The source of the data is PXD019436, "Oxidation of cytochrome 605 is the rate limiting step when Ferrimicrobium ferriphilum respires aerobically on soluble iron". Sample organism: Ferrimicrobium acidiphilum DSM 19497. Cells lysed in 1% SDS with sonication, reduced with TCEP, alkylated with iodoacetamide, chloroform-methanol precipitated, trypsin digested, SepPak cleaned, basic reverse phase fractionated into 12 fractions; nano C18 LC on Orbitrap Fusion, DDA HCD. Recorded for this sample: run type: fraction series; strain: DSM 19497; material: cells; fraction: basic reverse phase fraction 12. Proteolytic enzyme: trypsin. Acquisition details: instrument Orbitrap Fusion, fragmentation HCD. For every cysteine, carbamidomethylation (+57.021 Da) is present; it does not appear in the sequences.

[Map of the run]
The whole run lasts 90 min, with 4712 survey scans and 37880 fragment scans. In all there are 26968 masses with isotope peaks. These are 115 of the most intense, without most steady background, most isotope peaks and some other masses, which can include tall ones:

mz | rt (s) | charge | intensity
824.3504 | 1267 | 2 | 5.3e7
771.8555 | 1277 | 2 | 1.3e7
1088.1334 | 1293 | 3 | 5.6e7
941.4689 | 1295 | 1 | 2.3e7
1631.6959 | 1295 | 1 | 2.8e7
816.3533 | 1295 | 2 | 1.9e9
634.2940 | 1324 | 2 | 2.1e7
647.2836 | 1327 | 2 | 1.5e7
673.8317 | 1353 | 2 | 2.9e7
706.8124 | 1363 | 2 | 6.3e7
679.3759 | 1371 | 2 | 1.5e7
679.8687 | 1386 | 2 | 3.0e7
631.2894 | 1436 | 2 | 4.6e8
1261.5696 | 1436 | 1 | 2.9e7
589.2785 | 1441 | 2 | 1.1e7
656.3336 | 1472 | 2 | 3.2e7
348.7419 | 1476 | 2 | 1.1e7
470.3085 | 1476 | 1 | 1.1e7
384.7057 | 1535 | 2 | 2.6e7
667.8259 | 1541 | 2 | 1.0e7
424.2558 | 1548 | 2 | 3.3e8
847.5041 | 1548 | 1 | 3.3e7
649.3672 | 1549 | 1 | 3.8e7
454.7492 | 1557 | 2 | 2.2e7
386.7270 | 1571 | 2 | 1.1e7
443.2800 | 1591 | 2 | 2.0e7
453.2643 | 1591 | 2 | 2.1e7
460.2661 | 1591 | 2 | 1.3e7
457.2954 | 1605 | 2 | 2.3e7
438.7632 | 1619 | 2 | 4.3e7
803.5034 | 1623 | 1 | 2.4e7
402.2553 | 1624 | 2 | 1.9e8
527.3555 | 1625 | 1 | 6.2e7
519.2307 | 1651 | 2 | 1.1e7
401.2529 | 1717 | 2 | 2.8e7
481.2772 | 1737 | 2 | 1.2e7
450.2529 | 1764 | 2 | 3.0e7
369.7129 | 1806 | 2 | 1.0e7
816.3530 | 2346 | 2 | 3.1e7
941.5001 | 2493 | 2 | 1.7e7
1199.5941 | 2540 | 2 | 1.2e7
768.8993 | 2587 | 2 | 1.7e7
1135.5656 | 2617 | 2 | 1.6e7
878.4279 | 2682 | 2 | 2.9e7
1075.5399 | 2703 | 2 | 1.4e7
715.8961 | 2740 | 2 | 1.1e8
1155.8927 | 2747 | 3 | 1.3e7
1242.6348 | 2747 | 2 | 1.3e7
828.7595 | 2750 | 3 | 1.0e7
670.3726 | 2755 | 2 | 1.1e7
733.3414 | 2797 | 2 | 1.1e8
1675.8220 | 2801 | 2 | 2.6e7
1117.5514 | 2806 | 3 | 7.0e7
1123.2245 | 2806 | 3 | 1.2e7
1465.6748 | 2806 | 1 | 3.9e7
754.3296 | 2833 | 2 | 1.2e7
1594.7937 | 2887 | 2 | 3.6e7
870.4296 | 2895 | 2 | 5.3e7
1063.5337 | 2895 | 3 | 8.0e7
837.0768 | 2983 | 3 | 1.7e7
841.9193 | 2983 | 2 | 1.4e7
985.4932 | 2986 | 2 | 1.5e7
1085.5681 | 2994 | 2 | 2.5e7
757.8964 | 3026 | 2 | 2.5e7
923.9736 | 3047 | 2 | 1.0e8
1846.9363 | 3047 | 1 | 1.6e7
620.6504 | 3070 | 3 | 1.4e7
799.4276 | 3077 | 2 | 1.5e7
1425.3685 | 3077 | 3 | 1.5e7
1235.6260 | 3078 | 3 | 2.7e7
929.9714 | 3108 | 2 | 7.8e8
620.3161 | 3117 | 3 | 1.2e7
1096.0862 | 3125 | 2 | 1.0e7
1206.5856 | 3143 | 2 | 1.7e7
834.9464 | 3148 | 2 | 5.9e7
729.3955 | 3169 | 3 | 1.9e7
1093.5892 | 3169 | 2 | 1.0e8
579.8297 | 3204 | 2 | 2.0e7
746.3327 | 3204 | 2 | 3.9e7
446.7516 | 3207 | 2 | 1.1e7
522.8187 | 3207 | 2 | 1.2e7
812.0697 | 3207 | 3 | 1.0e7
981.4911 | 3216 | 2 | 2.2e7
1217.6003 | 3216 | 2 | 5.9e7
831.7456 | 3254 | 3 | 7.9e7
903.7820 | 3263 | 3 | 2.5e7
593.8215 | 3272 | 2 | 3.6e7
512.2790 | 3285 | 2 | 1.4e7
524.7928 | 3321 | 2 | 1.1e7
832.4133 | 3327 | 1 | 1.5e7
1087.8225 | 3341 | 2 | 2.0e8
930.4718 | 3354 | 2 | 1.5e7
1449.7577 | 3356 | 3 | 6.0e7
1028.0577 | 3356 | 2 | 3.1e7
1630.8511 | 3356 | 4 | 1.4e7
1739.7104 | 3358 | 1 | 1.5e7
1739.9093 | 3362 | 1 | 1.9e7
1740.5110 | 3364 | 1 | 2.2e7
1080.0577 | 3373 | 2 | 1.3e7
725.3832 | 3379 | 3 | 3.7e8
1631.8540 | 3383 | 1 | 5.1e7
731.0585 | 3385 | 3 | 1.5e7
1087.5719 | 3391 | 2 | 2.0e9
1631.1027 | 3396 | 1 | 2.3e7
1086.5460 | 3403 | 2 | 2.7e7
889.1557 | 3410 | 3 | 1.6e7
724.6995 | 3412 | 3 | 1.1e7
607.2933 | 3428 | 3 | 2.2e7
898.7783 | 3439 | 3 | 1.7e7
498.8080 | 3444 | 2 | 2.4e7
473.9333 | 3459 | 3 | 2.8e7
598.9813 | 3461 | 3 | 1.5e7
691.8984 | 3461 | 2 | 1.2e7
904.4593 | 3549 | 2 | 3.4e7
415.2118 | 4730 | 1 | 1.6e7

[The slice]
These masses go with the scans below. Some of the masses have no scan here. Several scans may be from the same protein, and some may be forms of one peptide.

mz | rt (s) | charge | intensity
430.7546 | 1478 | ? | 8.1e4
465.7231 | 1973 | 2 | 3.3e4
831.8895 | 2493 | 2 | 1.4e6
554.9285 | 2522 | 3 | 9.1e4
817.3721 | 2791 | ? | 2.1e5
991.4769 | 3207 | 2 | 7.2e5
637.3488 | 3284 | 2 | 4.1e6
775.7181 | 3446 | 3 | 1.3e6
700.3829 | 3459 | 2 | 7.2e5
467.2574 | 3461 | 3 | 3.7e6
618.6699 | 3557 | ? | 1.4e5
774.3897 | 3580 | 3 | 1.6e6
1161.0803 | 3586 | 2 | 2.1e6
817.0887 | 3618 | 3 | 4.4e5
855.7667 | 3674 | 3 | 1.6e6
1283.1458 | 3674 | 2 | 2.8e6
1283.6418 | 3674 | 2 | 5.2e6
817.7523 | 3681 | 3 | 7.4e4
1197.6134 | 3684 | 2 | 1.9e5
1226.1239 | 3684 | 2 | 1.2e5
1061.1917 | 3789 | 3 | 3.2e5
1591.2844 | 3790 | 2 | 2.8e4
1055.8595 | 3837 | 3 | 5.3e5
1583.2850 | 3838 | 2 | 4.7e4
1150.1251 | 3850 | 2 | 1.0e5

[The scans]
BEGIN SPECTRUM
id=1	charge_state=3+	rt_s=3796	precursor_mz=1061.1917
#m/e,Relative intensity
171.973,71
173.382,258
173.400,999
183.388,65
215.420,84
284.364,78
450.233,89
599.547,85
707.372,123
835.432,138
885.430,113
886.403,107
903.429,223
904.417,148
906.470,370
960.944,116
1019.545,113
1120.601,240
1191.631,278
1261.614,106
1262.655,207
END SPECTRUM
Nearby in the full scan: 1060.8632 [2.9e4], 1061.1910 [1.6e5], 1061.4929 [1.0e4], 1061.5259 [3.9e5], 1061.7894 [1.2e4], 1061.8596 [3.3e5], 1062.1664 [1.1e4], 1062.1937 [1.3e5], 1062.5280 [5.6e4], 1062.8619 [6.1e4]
Plausible peptides:
  M(ox)NVSN(deam)GALVSSLASDDLDLAATLAQEVNAFK [likely]
  M(ox)N(deam)VSNGALVSSLASDDLDLAATLAQEVNAFK [unlikely]
Matched peaks (first sequence): 707.372 is y6 | 835.432 is y7 | 885.430 is b9-18 | 886.403 is b9-17 | 903.429 is b9 | 906.470 is y8 | 1019.545 is y9 | 1120.601 is y10 | 1191.631 is y11 | 1261.614 is b13 | 1262.655 is y12

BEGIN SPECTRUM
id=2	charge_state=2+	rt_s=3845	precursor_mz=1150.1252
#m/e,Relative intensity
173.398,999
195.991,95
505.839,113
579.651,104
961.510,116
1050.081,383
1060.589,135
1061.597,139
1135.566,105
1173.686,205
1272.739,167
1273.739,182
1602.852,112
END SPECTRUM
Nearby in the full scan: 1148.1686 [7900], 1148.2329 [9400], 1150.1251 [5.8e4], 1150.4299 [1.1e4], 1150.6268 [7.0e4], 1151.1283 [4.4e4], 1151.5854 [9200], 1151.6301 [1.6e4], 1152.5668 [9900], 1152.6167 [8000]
Plausible peptides:
  AEPFGPVDTLVIVDTTAELLAK [possible]
Matched peaks: 961.510 is y9 | 1050.081 is y20^2 | 1060.589 is y10 | 1061.597 is y10 13C | 1173.686 is y11 | 1272.739 is y12 | 1273.739 is y12 13C

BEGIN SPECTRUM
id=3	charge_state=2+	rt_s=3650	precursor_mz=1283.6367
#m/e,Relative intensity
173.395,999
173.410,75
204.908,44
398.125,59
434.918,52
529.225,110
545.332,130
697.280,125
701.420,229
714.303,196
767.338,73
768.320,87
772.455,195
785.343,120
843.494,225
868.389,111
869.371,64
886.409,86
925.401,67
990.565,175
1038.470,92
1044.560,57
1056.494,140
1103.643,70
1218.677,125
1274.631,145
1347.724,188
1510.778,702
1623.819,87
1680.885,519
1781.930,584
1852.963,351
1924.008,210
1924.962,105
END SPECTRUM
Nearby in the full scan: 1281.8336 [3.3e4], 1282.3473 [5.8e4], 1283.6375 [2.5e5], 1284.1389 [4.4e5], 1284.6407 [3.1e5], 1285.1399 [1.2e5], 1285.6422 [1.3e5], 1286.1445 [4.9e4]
Plausible peptides:
  N(deam)GADGLNAATGIYEDLFAAGVIDAVK [probable]
Matched peaks: 529.225 is b6 | 545.332 is y5 | 697.280 is b8-17 | 701.420 is y7 | 714.303 is b8 | 767.338 is b9-18 | 768.320 is b9-17 | 772.455 is y8 | 785.343 is b9 | 843.494 is y9 | 869.371 is b10-17 | 925.401 is b11-18 | 990.565 is y10 | 1056.494 is b12 | 1103.643 is y11 | 1218.677 is y12 | 1274.631 is prec-18^2 | 1347.724 is y13 | 1510.778 is y14 | 1680.885 is y16 | 1781.930 is y17 | 1852.963 is y18 | 1924.008 is y19

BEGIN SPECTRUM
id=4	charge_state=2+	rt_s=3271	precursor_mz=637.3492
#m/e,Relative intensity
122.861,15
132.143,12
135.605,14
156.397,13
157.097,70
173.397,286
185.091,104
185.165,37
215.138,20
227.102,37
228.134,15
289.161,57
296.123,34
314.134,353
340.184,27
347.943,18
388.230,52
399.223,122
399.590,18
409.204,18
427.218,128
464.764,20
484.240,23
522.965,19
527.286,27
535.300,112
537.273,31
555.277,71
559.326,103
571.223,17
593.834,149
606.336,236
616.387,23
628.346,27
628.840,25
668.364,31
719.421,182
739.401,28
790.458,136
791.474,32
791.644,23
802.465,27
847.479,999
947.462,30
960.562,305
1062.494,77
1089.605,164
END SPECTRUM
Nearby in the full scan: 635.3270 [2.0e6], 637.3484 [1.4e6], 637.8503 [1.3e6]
Plausible peptides:
  SPEIGALAFVGGR [confident]
Matched peaks: 157.097 is a2 | 185.091 is b2 | 227.102 is internal-PE | 289.161 is y3 | 296.123 is b3-18 | 314.134 is b3 | 340.184 is internal-PEI | 388.230 is y4 | 399.223 is a4 | 409.204 is b4-18 | 427.218 is b4 | 484.240 is b5 | 527.286 is a6 | 535.300 is y5 | 555.277 is b6 | 593.834 is y12^2 | 606.336 is y6 | 628.346 is prec-18^2 | 628.840 is prec-17^2 | 668.364 is b7 | 719.421 is y7 | 739.401 is b8 | 790.458 is y8 | 847.479 is y9 | 960.562 is y10 | 1089.605 is y11

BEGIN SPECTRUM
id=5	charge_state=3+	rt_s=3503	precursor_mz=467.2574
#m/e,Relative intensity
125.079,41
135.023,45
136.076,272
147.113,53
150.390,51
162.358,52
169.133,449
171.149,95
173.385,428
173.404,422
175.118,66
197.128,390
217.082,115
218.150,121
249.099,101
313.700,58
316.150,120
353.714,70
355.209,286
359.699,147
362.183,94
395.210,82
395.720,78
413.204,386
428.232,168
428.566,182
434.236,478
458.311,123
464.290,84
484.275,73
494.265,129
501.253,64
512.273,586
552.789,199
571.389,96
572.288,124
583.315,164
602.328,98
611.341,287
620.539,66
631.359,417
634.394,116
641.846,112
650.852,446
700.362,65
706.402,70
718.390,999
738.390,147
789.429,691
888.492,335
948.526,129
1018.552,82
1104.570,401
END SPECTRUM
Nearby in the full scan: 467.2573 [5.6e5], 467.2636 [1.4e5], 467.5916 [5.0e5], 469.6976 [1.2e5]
Plausible peptides:
  VPVSEVASYLHAK [confident]
Matched peaks: 136.076 is imm Y | 147.113 is y1 | 169.133 is a2 | 197.128 is b2 | 217.082 is internal-SE | 218.150 is y2 | 316.150 is internal-VSE | 355.209 is y3 | 359.699 is y6^2 | 413.204 is internal-PVSE | 434.236 is y12^3 | 484.275 is a5 | 494.265 is b5-18 | 512.273 is b5 | 552.789 is y10^2 | 602.328 is y11^2 | 611.341 is b6 | 631.359 is y5 | 641.846 is y12-18^2 | 650.852 is y12^2 | 718.390 is y6 | 789.429 is y7 | 888.492 is y8 | 1104.570 is y10

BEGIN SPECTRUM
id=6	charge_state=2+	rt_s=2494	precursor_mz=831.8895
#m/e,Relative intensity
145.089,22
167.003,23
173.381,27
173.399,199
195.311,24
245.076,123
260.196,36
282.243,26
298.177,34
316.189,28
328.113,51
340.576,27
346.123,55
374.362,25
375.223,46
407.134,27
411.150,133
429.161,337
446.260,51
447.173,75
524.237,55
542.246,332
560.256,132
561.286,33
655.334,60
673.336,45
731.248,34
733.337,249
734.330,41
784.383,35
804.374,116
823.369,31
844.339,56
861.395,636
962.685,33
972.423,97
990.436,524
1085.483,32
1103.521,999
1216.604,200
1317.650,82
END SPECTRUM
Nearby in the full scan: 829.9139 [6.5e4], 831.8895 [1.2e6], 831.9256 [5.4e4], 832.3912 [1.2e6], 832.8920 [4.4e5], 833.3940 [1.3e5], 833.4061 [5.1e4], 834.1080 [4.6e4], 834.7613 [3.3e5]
Plausible peptides:
  DETTIIEGAGDDADIK [confident]
Matched peaks: 245.076 is b2 | 260.196 is y2 | 328.113 is b3-18 | 346.123 is b3 | 375.223 is y3 | 429.161 is b4-18 | 446.260 is y4 | 447.173 is b4 | 542.246 is b5-18 | 560.256 is b5 | 561.286 is y5 | 655.334 is b6-18 | 673.336 is b6 | 733.337 is y7 | 804.374 is y8 | 823.369 is prec-17^2 | 861.395 is y9 | 972.423 is y10-18 | 990.436 is y10 | 1103.521 is y11 | 1216.604 is y12 | 1317.650 is y13

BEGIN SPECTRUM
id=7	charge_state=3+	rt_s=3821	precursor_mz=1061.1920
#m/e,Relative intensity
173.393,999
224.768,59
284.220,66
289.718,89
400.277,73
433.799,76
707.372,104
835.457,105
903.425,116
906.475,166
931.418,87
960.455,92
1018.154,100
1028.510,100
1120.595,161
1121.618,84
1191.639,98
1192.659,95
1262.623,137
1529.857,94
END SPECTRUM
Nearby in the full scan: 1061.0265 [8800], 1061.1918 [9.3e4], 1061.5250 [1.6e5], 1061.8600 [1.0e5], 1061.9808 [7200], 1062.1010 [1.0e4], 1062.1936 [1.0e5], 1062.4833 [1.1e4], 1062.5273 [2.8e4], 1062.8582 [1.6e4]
Plausible peptides:
  M(ox)NVSN(deam)GALVSSLASDDLDLAATLAQEVNAFK [possible]
  M(ox)N(deam)VSNGALVSSLASDDLDLAATLAQEVNAFK [unlikely]
Matched peaks (first sequence): 707.372 is y6 | 903.425 is b9 | 906.475 is y8 | 1120.595 is y10 | 1191.639 is y11

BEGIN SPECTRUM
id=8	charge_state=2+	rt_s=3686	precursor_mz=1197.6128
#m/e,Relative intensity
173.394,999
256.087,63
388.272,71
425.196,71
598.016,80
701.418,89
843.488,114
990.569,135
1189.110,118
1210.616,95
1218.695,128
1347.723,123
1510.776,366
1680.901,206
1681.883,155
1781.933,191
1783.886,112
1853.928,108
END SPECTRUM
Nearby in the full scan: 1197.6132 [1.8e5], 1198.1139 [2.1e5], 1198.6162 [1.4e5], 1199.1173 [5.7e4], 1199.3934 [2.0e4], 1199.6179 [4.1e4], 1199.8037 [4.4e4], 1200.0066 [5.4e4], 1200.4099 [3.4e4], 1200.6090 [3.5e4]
Relative to scan 3, the neutral mass is about 172.05 Da lighter. Shared peaks include that scan's y7, y9, y10, y12, y13, y14, y16 and y17.
Plausible peptides:
  ADGLNAATGIYEDLFAAGVIDAVK [probable]
Matched peaks: 701.418 is y7 | 843.488 is y9 | 990.569 is y10 | 1189.110 is prec-17^2 | 1218.695 is y12 | 1347.723 is y13 | 1510.776 is y14 | 1680.901 is y16 | 1781.933 is y17

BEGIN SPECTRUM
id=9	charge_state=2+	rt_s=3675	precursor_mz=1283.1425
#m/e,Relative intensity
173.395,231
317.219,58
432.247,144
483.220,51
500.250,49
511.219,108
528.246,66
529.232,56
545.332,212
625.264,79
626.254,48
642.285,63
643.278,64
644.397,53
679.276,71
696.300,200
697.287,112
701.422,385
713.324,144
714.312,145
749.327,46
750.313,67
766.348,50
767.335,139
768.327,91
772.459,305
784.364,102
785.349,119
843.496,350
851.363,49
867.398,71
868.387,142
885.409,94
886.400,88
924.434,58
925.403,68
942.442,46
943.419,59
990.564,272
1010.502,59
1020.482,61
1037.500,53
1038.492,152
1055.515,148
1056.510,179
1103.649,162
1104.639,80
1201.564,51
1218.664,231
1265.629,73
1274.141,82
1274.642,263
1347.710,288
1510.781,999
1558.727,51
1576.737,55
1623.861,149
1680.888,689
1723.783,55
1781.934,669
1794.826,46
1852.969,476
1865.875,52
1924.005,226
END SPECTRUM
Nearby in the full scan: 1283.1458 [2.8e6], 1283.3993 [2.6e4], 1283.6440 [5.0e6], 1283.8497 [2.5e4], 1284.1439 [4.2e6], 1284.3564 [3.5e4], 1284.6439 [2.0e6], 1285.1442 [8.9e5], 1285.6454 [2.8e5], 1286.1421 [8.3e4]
Compared with scan 3, this peptide measures about 0.99 Da lighter. The peaks in common include scan 3's y11, y12, y13, y14, y16, y17, y18 and y19. Shifted by that mass: that scan's b6 to 528.246, b8 to 713.324, b9 to 784.364, b12 to 1055.515.
Plausible peptides:
  NGADGLNAATGIYEDLFAAGVIDAVK [confident]
Matched peaks: 317.219 is y3 | 432.247 is y4 | 500.250 is a6 | 511.219 is b6-17 | 528.246 is b6 | 545.332 is y5 | 625.264 is b7-17 | 642.285 is b7 | 644.397 is y6 | 696.300 is b8-17 | 701.422 is y7 | 713.324 is b8 | 766.348 is b9-18 | 767.335 is b9-17 | 772.459 is y8 | 784.364 is b9 | 843.496 is y9 | 867.398 is b10-18 | 868.387 is b10-17 | 885.409 is b10 | 925.403 is b11-17 | 990.564 is y10 | 1037.500 is b12-18 | 1038.492 is b12-17 | 1055.515 is b12 | 1056.510 is b12 13C | 1103.649 is y11 | 1201.564 is b13-17 | 1218.664 is y12 | 1274.141 is prec-18^2 | 1274.642 is prec-17^2 | 1347.710 is y13 | 1510.781 is y14 | 1623.861 is y15 | 1680.888 is y16 | 1781.934 is y17 | 1852.969 is y18 | 1924.005 is y19

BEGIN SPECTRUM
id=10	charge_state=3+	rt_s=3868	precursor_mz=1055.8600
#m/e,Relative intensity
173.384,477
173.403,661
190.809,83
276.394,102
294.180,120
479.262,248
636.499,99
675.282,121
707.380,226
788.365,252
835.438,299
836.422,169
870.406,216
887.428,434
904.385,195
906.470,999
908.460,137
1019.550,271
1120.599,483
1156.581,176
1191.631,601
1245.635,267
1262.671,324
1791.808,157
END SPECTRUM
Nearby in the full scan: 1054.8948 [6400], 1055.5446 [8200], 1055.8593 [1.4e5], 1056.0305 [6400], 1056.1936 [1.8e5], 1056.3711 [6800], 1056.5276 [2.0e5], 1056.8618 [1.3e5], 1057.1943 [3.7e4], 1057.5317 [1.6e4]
Plausible peptides:
  MNVSN(deam)GALVSSLASDDLDLAATLAQEVNAFK [likely]
  MN(deam)VSNGALVSSLASDDLDLAATLAQEVNAFK [unlikely]
Matched peaks (first sequence): 294.180 is y2 | 479.262 is y4 | 675.282 is b7 | 707.380 is y6 | 788.365 is b8 | 835.438 is y7 | 870.406 is b9-17 | 887.428 is b9 | 906.470 is y8 | 908.460 is y17-18^2 | 1019.550 is y9 | 1120.599 is y10 | 1156.581 is b12-18 | 1191.631 is y11 | 1245.635 is b13 | 1262.671 is y12

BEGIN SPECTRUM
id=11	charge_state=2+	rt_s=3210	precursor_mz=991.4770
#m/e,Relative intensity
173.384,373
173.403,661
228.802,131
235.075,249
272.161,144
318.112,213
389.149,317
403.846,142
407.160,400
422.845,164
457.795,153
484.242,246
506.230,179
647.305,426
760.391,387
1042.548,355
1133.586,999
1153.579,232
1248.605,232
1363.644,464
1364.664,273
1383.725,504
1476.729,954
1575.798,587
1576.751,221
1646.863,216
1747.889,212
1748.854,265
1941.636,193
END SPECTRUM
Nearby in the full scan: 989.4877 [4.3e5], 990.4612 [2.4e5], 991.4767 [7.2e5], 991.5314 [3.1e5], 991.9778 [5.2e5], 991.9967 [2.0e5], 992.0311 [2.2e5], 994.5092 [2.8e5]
Plausible peptides:
  SM(ox)TAVLDDPYILYYSSK [confident]
Matched peaks: 235.075 is b2 | 272.161 is internal-TAV | 318.112 is b3-18 | 389.149 is b4-18 | 407.160 is b4 | 484.242 is y4 | 506.230 is b5 | 647.305 is y5 | 760.391 is y6 | 1133.586 is y9 | 1248.605 is y10 | 1363.644 is y11 | 1476.729 is y12 | 1575.798 is y13 | 1747.889 is y15

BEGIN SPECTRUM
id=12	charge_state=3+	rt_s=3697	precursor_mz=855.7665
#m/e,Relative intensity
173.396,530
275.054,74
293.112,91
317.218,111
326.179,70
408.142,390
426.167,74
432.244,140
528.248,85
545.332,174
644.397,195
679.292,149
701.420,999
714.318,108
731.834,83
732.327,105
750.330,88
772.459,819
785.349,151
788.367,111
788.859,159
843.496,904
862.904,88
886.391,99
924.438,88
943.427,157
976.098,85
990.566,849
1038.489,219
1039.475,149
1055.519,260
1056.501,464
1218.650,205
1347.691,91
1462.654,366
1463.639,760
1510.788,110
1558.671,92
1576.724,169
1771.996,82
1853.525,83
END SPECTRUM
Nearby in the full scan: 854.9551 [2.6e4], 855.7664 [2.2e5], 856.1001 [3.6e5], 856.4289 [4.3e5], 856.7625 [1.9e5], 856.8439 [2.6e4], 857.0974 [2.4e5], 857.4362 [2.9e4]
The same neutral mass as scan 9, in a different charge state and at about the same time. Shared peaks include that scan's y4, y5, y6, y7, y8, y9, y10 and y14.
Plausible peptides:
  NGADGLNAATGIYEDLFAAGVIDAVK [confident]
Matched peaks: 293.112 is internal-YE | 317.218 is y3 | 408.142 is internal-YED | 432.244 is y4 | 528.248 is b6 | 545.332 is y5 | 644.397 is y6 | 701.420 is y7 | 772.459 is y8 | 843.496 is y9 | 990.566 is y10 | 1038.489 is b12-17 | 1055.519 is b12 | 1462.654 is b15 | 1510.788 is y14

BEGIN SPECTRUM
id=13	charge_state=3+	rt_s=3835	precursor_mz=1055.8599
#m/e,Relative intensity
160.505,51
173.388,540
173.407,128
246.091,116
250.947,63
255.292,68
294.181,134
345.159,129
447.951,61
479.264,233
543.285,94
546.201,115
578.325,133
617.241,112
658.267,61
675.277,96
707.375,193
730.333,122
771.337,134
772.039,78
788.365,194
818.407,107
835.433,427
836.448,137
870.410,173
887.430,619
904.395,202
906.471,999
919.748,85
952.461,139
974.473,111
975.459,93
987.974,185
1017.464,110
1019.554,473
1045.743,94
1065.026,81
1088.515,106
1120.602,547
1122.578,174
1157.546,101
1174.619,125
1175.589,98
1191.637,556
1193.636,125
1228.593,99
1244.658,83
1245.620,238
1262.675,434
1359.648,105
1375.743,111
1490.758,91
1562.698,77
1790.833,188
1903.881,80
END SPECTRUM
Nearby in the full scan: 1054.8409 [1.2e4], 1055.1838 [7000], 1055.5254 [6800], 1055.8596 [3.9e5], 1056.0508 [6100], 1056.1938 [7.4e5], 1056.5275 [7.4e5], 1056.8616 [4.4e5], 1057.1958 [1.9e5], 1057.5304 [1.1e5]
Plausible peptides:
  MNVSN(deam)GALVSSLASDDLDLAATLAQEVNAFK [probable]
Matched peaks: 246.091 is b2 | 294.181 is y2 | 345.159 is b3 | 479.264 is y4 | 578.325 is y5 | 675.277 is b7 | 707.375 is y6 | 771.337 is b8-17 | 788.365 is b8 | 818.407 is y7-17 | 835.433 is y7 | 870.410 is b9-17 | 887.430 is b9 | 906.471 is y8 | 952.461 is y18-17^2 | 974.473 is b10 | 987.974 is y19-17^2 | 1019.554 is y9 | 1120.602 is y10 | 1157.546 is b12-17 | 1174.619 is y11-17 | 1191.637 is y11 | 1228.593 is b13-17 | 1244.658 is y12-18 | 1245.620 is b13 | 1262.675 is y12 | 1375.743 is y13 | 1562.698 is b16 | 1790.833 is b18 | 1903.881 is b19

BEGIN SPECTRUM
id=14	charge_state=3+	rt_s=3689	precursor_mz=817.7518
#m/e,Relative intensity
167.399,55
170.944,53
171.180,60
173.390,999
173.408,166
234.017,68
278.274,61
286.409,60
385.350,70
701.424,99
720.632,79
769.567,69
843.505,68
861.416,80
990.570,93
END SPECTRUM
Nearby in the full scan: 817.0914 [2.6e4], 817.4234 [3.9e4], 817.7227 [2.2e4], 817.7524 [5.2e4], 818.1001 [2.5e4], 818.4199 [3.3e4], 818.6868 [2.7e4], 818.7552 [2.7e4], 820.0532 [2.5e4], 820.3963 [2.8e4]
Compared with scan 8, this peptide measures about 57.02 Da heavier. The peaks in common include that scan's y7, y9 and y10.
Plausible peptides:
  GADGLNAATGIYEDLFAAGVIDAVK [possible]
Matched peaks: 701.424 is y7 | 843.505 is y9 | 990.570 is y10

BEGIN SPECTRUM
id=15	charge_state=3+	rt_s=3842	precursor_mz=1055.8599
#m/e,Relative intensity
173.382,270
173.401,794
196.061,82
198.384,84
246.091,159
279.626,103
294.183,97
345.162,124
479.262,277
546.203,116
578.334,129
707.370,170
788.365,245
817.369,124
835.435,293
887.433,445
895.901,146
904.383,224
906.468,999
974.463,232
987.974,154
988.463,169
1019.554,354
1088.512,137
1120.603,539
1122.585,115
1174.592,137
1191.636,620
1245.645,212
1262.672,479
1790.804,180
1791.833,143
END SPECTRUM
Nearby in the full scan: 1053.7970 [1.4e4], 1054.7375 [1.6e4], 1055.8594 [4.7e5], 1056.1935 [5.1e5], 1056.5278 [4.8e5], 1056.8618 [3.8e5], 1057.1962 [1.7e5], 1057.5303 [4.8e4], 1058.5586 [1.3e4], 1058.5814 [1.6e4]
Same precursor as scan 13 and at about the same time. Shared peaks include that scan's y5, y6, y7, y8, y9, y10, y11 and y12.
Plausible peptides:
  MNVSN(deam)GALVSSLASDDLDLAATLAQEVNAFK [probable]
Matched peaks: 246.091 is b2 | 294.183 is y2 | 345.162 is b3 | 479.262 is y4 | 578.334 is y5 | 707.370 is y6 | 788.365 is b8 | 835.435 is y7 | 887.433 is b9 | 906.468 is y8 | 974.463 is b10 | 987.974 is y19-17^2 | 1019.554 is y9 | 1120.603 is y10 | 1174.592 is b12 | 1191.636 is y11 | 1245.645 is y12-17 | 1262.672 is y12 | 1790.804 is b18

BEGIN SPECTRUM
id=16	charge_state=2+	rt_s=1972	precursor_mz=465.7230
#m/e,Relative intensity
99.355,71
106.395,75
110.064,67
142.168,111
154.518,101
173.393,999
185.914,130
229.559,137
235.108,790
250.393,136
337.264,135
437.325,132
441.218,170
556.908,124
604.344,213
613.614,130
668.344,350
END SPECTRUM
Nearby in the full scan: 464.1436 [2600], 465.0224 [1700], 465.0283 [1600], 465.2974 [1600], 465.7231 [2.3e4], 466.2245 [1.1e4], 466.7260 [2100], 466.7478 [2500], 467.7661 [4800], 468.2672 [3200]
Plausible peptides:
  DFNLM(ox)FK [probable]
Matched peaks: 235.108 is a2 | 441.218 is y3 | 604.344 is y5-64 | 668.344 is y5

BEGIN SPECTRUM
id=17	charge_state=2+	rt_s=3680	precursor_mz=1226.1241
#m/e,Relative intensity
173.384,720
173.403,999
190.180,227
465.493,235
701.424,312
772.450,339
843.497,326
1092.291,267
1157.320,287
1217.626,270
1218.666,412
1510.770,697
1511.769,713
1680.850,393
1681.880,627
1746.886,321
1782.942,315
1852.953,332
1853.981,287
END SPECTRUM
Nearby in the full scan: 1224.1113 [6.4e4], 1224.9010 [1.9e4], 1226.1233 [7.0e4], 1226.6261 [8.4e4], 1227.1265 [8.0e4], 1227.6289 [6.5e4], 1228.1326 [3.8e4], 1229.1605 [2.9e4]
Compared with scan 8, the neutral mass is about 57.02 Da heavier. The two peak together, so the shorter may have broken off the longer in the ion source. Recurring here: that scan's y7, y9 and y14.
Plausible peptides:
  GADGLNAATGIYEDLFAAGVIDAVK [probable]
Matched peaks: 701.424 is y7 | 772.450 is y8 | 843.497 is y9 | 1217.626 is prec-17^2 | 1218.666 is y12 | 1510.770 is y14 | 1511.769 is y14 13C | 1680.850 is y16 | 1852.953 is y18

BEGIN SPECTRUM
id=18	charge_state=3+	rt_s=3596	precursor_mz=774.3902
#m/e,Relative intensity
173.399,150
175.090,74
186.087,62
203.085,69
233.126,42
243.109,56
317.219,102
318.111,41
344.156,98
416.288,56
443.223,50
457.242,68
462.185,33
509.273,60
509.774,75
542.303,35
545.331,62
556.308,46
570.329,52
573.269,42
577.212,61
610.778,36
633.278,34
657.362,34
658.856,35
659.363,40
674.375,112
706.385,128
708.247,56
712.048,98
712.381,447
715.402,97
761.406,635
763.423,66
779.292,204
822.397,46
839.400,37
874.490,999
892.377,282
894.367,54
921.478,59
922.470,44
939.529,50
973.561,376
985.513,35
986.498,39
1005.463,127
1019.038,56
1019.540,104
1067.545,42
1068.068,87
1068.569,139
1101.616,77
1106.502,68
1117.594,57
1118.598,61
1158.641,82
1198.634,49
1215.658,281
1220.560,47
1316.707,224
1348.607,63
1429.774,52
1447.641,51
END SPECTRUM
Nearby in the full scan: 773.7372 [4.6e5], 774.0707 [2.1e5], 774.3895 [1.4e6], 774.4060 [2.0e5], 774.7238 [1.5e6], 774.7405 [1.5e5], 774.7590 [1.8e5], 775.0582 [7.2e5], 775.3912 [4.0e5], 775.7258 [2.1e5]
Plausible peptides:
  AMMQDMAILTGGQVISEEVGLK [confident]
Matched peaks: 175.090 is a2 | 186.087 is internal-GQ | 203.085 is b2 | 243.109 is internal-GGQ | 317.219 is y3 | 318.111 is internal-DMA | 344.156 is internal-TGGQ | 416.288 is y4 | 462.185 is b4 | 542.303 is y10-18^2 | 545.331 is y5 | 577.212 is b5 | 658.856 is y13^2 | 659.363 is y13^2 13C | 674.375 is y6 | 708.247 is b6 | 715.402 is y14^2 | 761.406 is y7 | 763.423 is y15-17^2 | 779.292 is b7 | 874.490 is y8 | 892.377 is b8 | 973.561 is y9 | 985.513 is y19-18^2 | 1005.463 is b9 | 1101.616 is y10 | 1106.502 is b10 | 1158.641 is y11 | 1198.634 is y12-17 | 1215.658 is y12 | 1220.560 is b12 | 1316.707 is y13 | 1348.607 is b13

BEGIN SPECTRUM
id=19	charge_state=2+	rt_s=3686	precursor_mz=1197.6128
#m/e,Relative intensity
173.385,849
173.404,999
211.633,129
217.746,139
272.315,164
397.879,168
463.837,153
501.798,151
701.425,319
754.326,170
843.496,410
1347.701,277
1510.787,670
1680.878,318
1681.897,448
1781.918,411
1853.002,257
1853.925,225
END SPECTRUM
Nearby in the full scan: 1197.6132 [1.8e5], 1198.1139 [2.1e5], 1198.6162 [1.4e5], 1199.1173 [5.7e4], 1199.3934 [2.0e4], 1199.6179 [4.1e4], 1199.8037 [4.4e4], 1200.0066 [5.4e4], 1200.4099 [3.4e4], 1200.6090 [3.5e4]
The same precursor as scan 8 and at about the same time. The peaks in common include scan 8's y7, y9, y13, y14, y16 and y17.
Plausible peptides:
  ADGLNAATGIYEDLFAAGVIDAVK [probable]
Matched peaks: 701.425 is y7 | 754.326 is b9-17 | 843.496 is y9 | 1347.701 is y13 | 1510.787 is y14 | 1680.878 is y16 | 1781.918 is y17 | 1853.002 is y18

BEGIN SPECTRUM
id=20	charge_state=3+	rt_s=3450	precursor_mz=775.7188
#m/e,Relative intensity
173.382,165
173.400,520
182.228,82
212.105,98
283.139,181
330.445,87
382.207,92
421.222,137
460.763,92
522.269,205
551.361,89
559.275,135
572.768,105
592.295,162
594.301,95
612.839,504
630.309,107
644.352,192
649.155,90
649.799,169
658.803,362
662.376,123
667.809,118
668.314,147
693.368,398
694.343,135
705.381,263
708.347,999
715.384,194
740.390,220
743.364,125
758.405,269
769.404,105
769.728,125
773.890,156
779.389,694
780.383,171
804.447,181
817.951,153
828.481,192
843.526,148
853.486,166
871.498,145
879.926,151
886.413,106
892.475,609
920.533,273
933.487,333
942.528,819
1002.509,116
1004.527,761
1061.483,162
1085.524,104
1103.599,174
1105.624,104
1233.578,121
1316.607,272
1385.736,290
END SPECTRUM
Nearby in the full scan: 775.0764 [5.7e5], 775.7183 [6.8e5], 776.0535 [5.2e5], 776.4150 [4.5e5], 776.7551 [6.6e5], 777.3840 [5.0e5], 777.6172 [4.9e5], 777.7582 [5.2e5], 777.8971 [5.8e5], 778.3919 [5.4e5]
Plausible peptides:
  KTDDVAGDGTTTATVLAWTM(ox)VR [confident]
Matched peaks: 421.222 is y3 | 522.269 is y4 | 559.275 is b5 | 572.768 is b12-18^2 | 630.309 is b6 | 644.352 is y5-64 | 658.803 is b14-18^2 | 667.809 is b14^2 | 668.314 is b14^2 13C | 708.347 is y5 | 769.728 is prec-18^3 | 773.890 is b16^2 | 779.389 is y6 | 828.481 is y7-64 | 892.475 is y7 | 933.487 is y18^2 | 1061.483 is b11 | 1233.578 is b13 | 1316.607 is b14-18

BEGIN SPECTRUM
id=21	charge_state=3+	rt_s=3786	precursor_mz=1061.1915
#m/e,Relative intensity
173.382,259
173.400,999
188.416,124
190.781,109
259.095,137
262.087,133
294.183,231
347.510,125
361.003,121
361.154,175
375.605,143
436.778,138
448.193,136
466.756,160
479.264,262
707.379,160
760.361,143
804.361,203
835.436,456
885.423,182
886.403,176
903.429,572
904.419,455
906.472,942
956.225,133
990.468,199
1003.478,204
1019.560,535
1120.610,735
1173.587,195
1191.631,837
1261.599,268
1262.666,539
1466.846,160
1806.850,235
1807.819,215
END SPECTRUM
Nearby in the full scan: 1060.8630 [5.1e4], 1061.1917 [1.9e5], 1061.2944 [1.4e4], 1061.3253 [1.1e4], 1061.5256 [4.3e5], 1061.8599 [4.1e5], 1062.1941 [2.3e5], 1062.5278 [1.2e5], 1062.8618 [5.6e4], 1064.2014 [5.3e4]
Compared with scan 13, the neutral mass is about 15.99 Da heavier. The peaks in common include that scan's y4, y6, y7, y8, y9, y10, y11 and y12. Moved by the same mass: scan 13's b2 to 262.087, b3 to 361.154, b8 to 804.361, b9 to 903.429, b10 to 990.468.
Plausible peptides:
  M(ox)NVSN(deam)GALVSSLASDDLDLAATLAQEVNAFK [probable]
Matched peaks: 262.087 is b2 | 294.183 is y2 | 361.154 is b3 | 448.193 is b4 | 479.264 is y4 | 707.379 is y6 | 804.361 is b8 | 835.436 is y7 | 885.423 is b9-18 | 886.403 is b9-17 | 903.429 is b9 | 906.472 is y8 | 990.468 is b10 | 1019.560 is y9 | 1120.610 is y10 | 1191.631 is y11 | 1261.599 is b13 | 1262.666 is y12

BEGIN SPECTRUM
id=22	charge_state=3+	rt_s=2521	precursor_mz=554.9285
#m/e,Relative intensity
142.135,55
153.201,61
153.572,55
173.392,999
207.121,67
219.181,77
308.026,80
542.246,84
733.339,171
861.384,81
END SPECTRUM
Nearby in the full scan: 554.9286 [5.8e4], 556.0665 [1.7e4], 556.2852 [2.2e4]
Plausible peptides:
  DETTIIEGAGDDADIK [possible]
Matched peaks: 542.246 is b5-18 | 733.339 is y7 | 861.384 is y9

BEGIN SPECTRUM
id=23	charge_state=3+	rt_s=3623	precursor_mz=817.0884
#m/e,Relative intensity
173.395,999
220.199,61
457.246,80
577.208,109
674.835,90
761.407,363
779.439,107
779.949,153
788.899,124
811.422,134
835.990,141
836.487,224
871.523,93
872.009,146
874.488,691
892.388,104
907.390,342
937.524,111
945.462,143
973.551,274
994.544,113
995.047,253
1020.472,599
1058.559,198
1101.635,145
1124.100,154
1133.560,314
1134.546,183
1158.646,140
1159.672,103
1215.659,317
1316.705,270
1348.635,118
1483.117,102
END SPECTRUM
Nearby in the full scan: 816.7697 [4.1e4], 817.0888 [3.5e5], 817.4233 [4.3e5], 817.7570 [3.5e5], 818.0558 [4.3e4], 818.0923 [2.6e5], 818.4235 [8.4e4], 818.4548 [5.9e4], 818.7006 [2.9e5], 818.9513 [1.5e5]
Compared with scan 18, the neutral mass is about 128.09 Da heavier. Recurring here: that scan's y7, y8, y9, y10, y11, y12 and y13. Moved by the same mass: that scan's b7 to 907.390 (b8 here), b8 to 1020.472 (b9 here), b9 to 1133.560 (b10 here), b12 to 1348.635 (b13 here).
Plausible peptides:
  KAMMQDMAILTGGQVISEEVGLK [probable]
Matched peaks: 674.835 is b13^2 | 761.407 is y7 | 811.422 is prec-17^3 | 874.488 is y8 | 907.390 is b8 | 973.551 is y9 | 1020.472 is b9 | 1101.635 is y10 | 1133.560 is b10 | 1158.646 is y11 | 1215.659 is y12 | 1316.705 is y13 | 1348.635 is b13

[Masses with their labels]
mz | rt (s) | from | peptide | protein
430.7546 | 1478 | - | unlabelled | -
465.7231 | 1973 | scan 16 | DFNLM(ox)FK | glyQS
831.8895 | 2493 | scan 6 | DETTIIEGAGDDADIK | groL2
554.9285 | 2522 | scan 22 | DETTIIEGAGDDADIK (uncertain) | groL2, if the peptide is right
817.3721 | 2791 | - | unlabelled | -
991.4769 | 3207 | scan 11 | SM(ox)TAVLDDPYILYYSSK | groL2
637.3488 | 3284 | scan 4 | SPEIGALAFVGGR | tsaD1
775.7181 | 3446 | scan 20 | KTDDVAGDGTTTATVLAWTM(ox)VR | groL2
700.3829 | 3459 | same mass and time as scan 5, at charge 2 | VPVSEVASYLHAK | glyQS
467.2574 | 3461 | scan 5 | VPVSEVASYLHAK | glyQS
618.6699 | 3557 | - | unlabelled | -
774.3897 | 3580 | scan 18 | AMMQDMAILTGGQVISEEVGLK | groL2
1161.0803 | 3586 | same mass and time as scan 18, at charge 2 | AMMQDMAILTGGQVISEEVGLK | groL2
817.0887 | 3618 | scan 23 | KAMMQDMAILTGGQVISEEVGLK | groL2
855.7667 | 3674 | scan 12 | NGADGLNAATGIYEDLFAAGVIDAVK | groL2
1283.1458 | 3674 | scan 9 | NGADGLNAATGIYEDLFAAGVIDAVK | groL2
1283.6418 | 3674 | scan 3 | N(deam)GADGLNAATGIYEDLFAAGVIDAVK | groL2
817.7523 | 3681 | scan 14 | GADGLNAATGIYEDLFAAGVIDAVK (uncertain) | groL2, if the peptide is right
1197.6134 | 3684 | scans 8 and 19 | ADGLNAATGIYEDLFAAGVIDAVK | groL2
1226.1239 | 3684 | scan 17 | GADGLNAATGIYEDLFAAGVIDAVK | groL2
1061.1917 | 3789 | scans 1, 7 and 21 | M(ox)NVSN(deam)GALVSSLASDDLDLAATLAQEVNAFK | tsaD1
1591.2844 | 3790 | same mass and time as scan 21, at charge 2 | M(ox)NVSN(deam)GALVSSLASDDLDLAATLAQEVNAFK | tsaD1
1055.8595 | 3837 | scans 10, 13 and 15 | MNVSN(deam)GALVSSLASDDLDLAATLAQEVNAFK | tsaD1
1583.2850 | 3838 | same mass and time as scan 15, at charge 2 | MNVSN(deam)GALVSSLASDDLDLAATLAQEVNAFK | tsaD1
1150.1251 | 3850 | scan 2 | AEPFGPVDTLVIVDTTAELLAK (uncertain) | tsaD1, if the peptide is right

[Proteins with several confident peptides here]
- Scans 1, 4, 10, 13, 15 and 21: 2 peptides of 4-(Hydroxymethyl)benzenesulfonate dehydrogenase TsaD1 (tsaD1, A0A0D8FVS9). These scans cover residues 224-236 and 422-452 of its 512 residues. Scans 2 and 7 may belong here too.
- Scans 3, 6, 8, 9, 11, 12, 17, 18, 19, 20 and 23: 8 peptides of Chaperonin GroEL (groL2, A0A0D8FWT3). These scans cover residues 79-100, 208-224, 284-306, 326-341 and 474-499 of its 541 residues. Scans 14 and 22 may belong here too.
- Scans 5 and 16: 2 peptides of Glycine--tRNA ligase (glyQS, A0A0D8FUN0). These scans cover residues 121-127 and 419-431 of its 444 residues.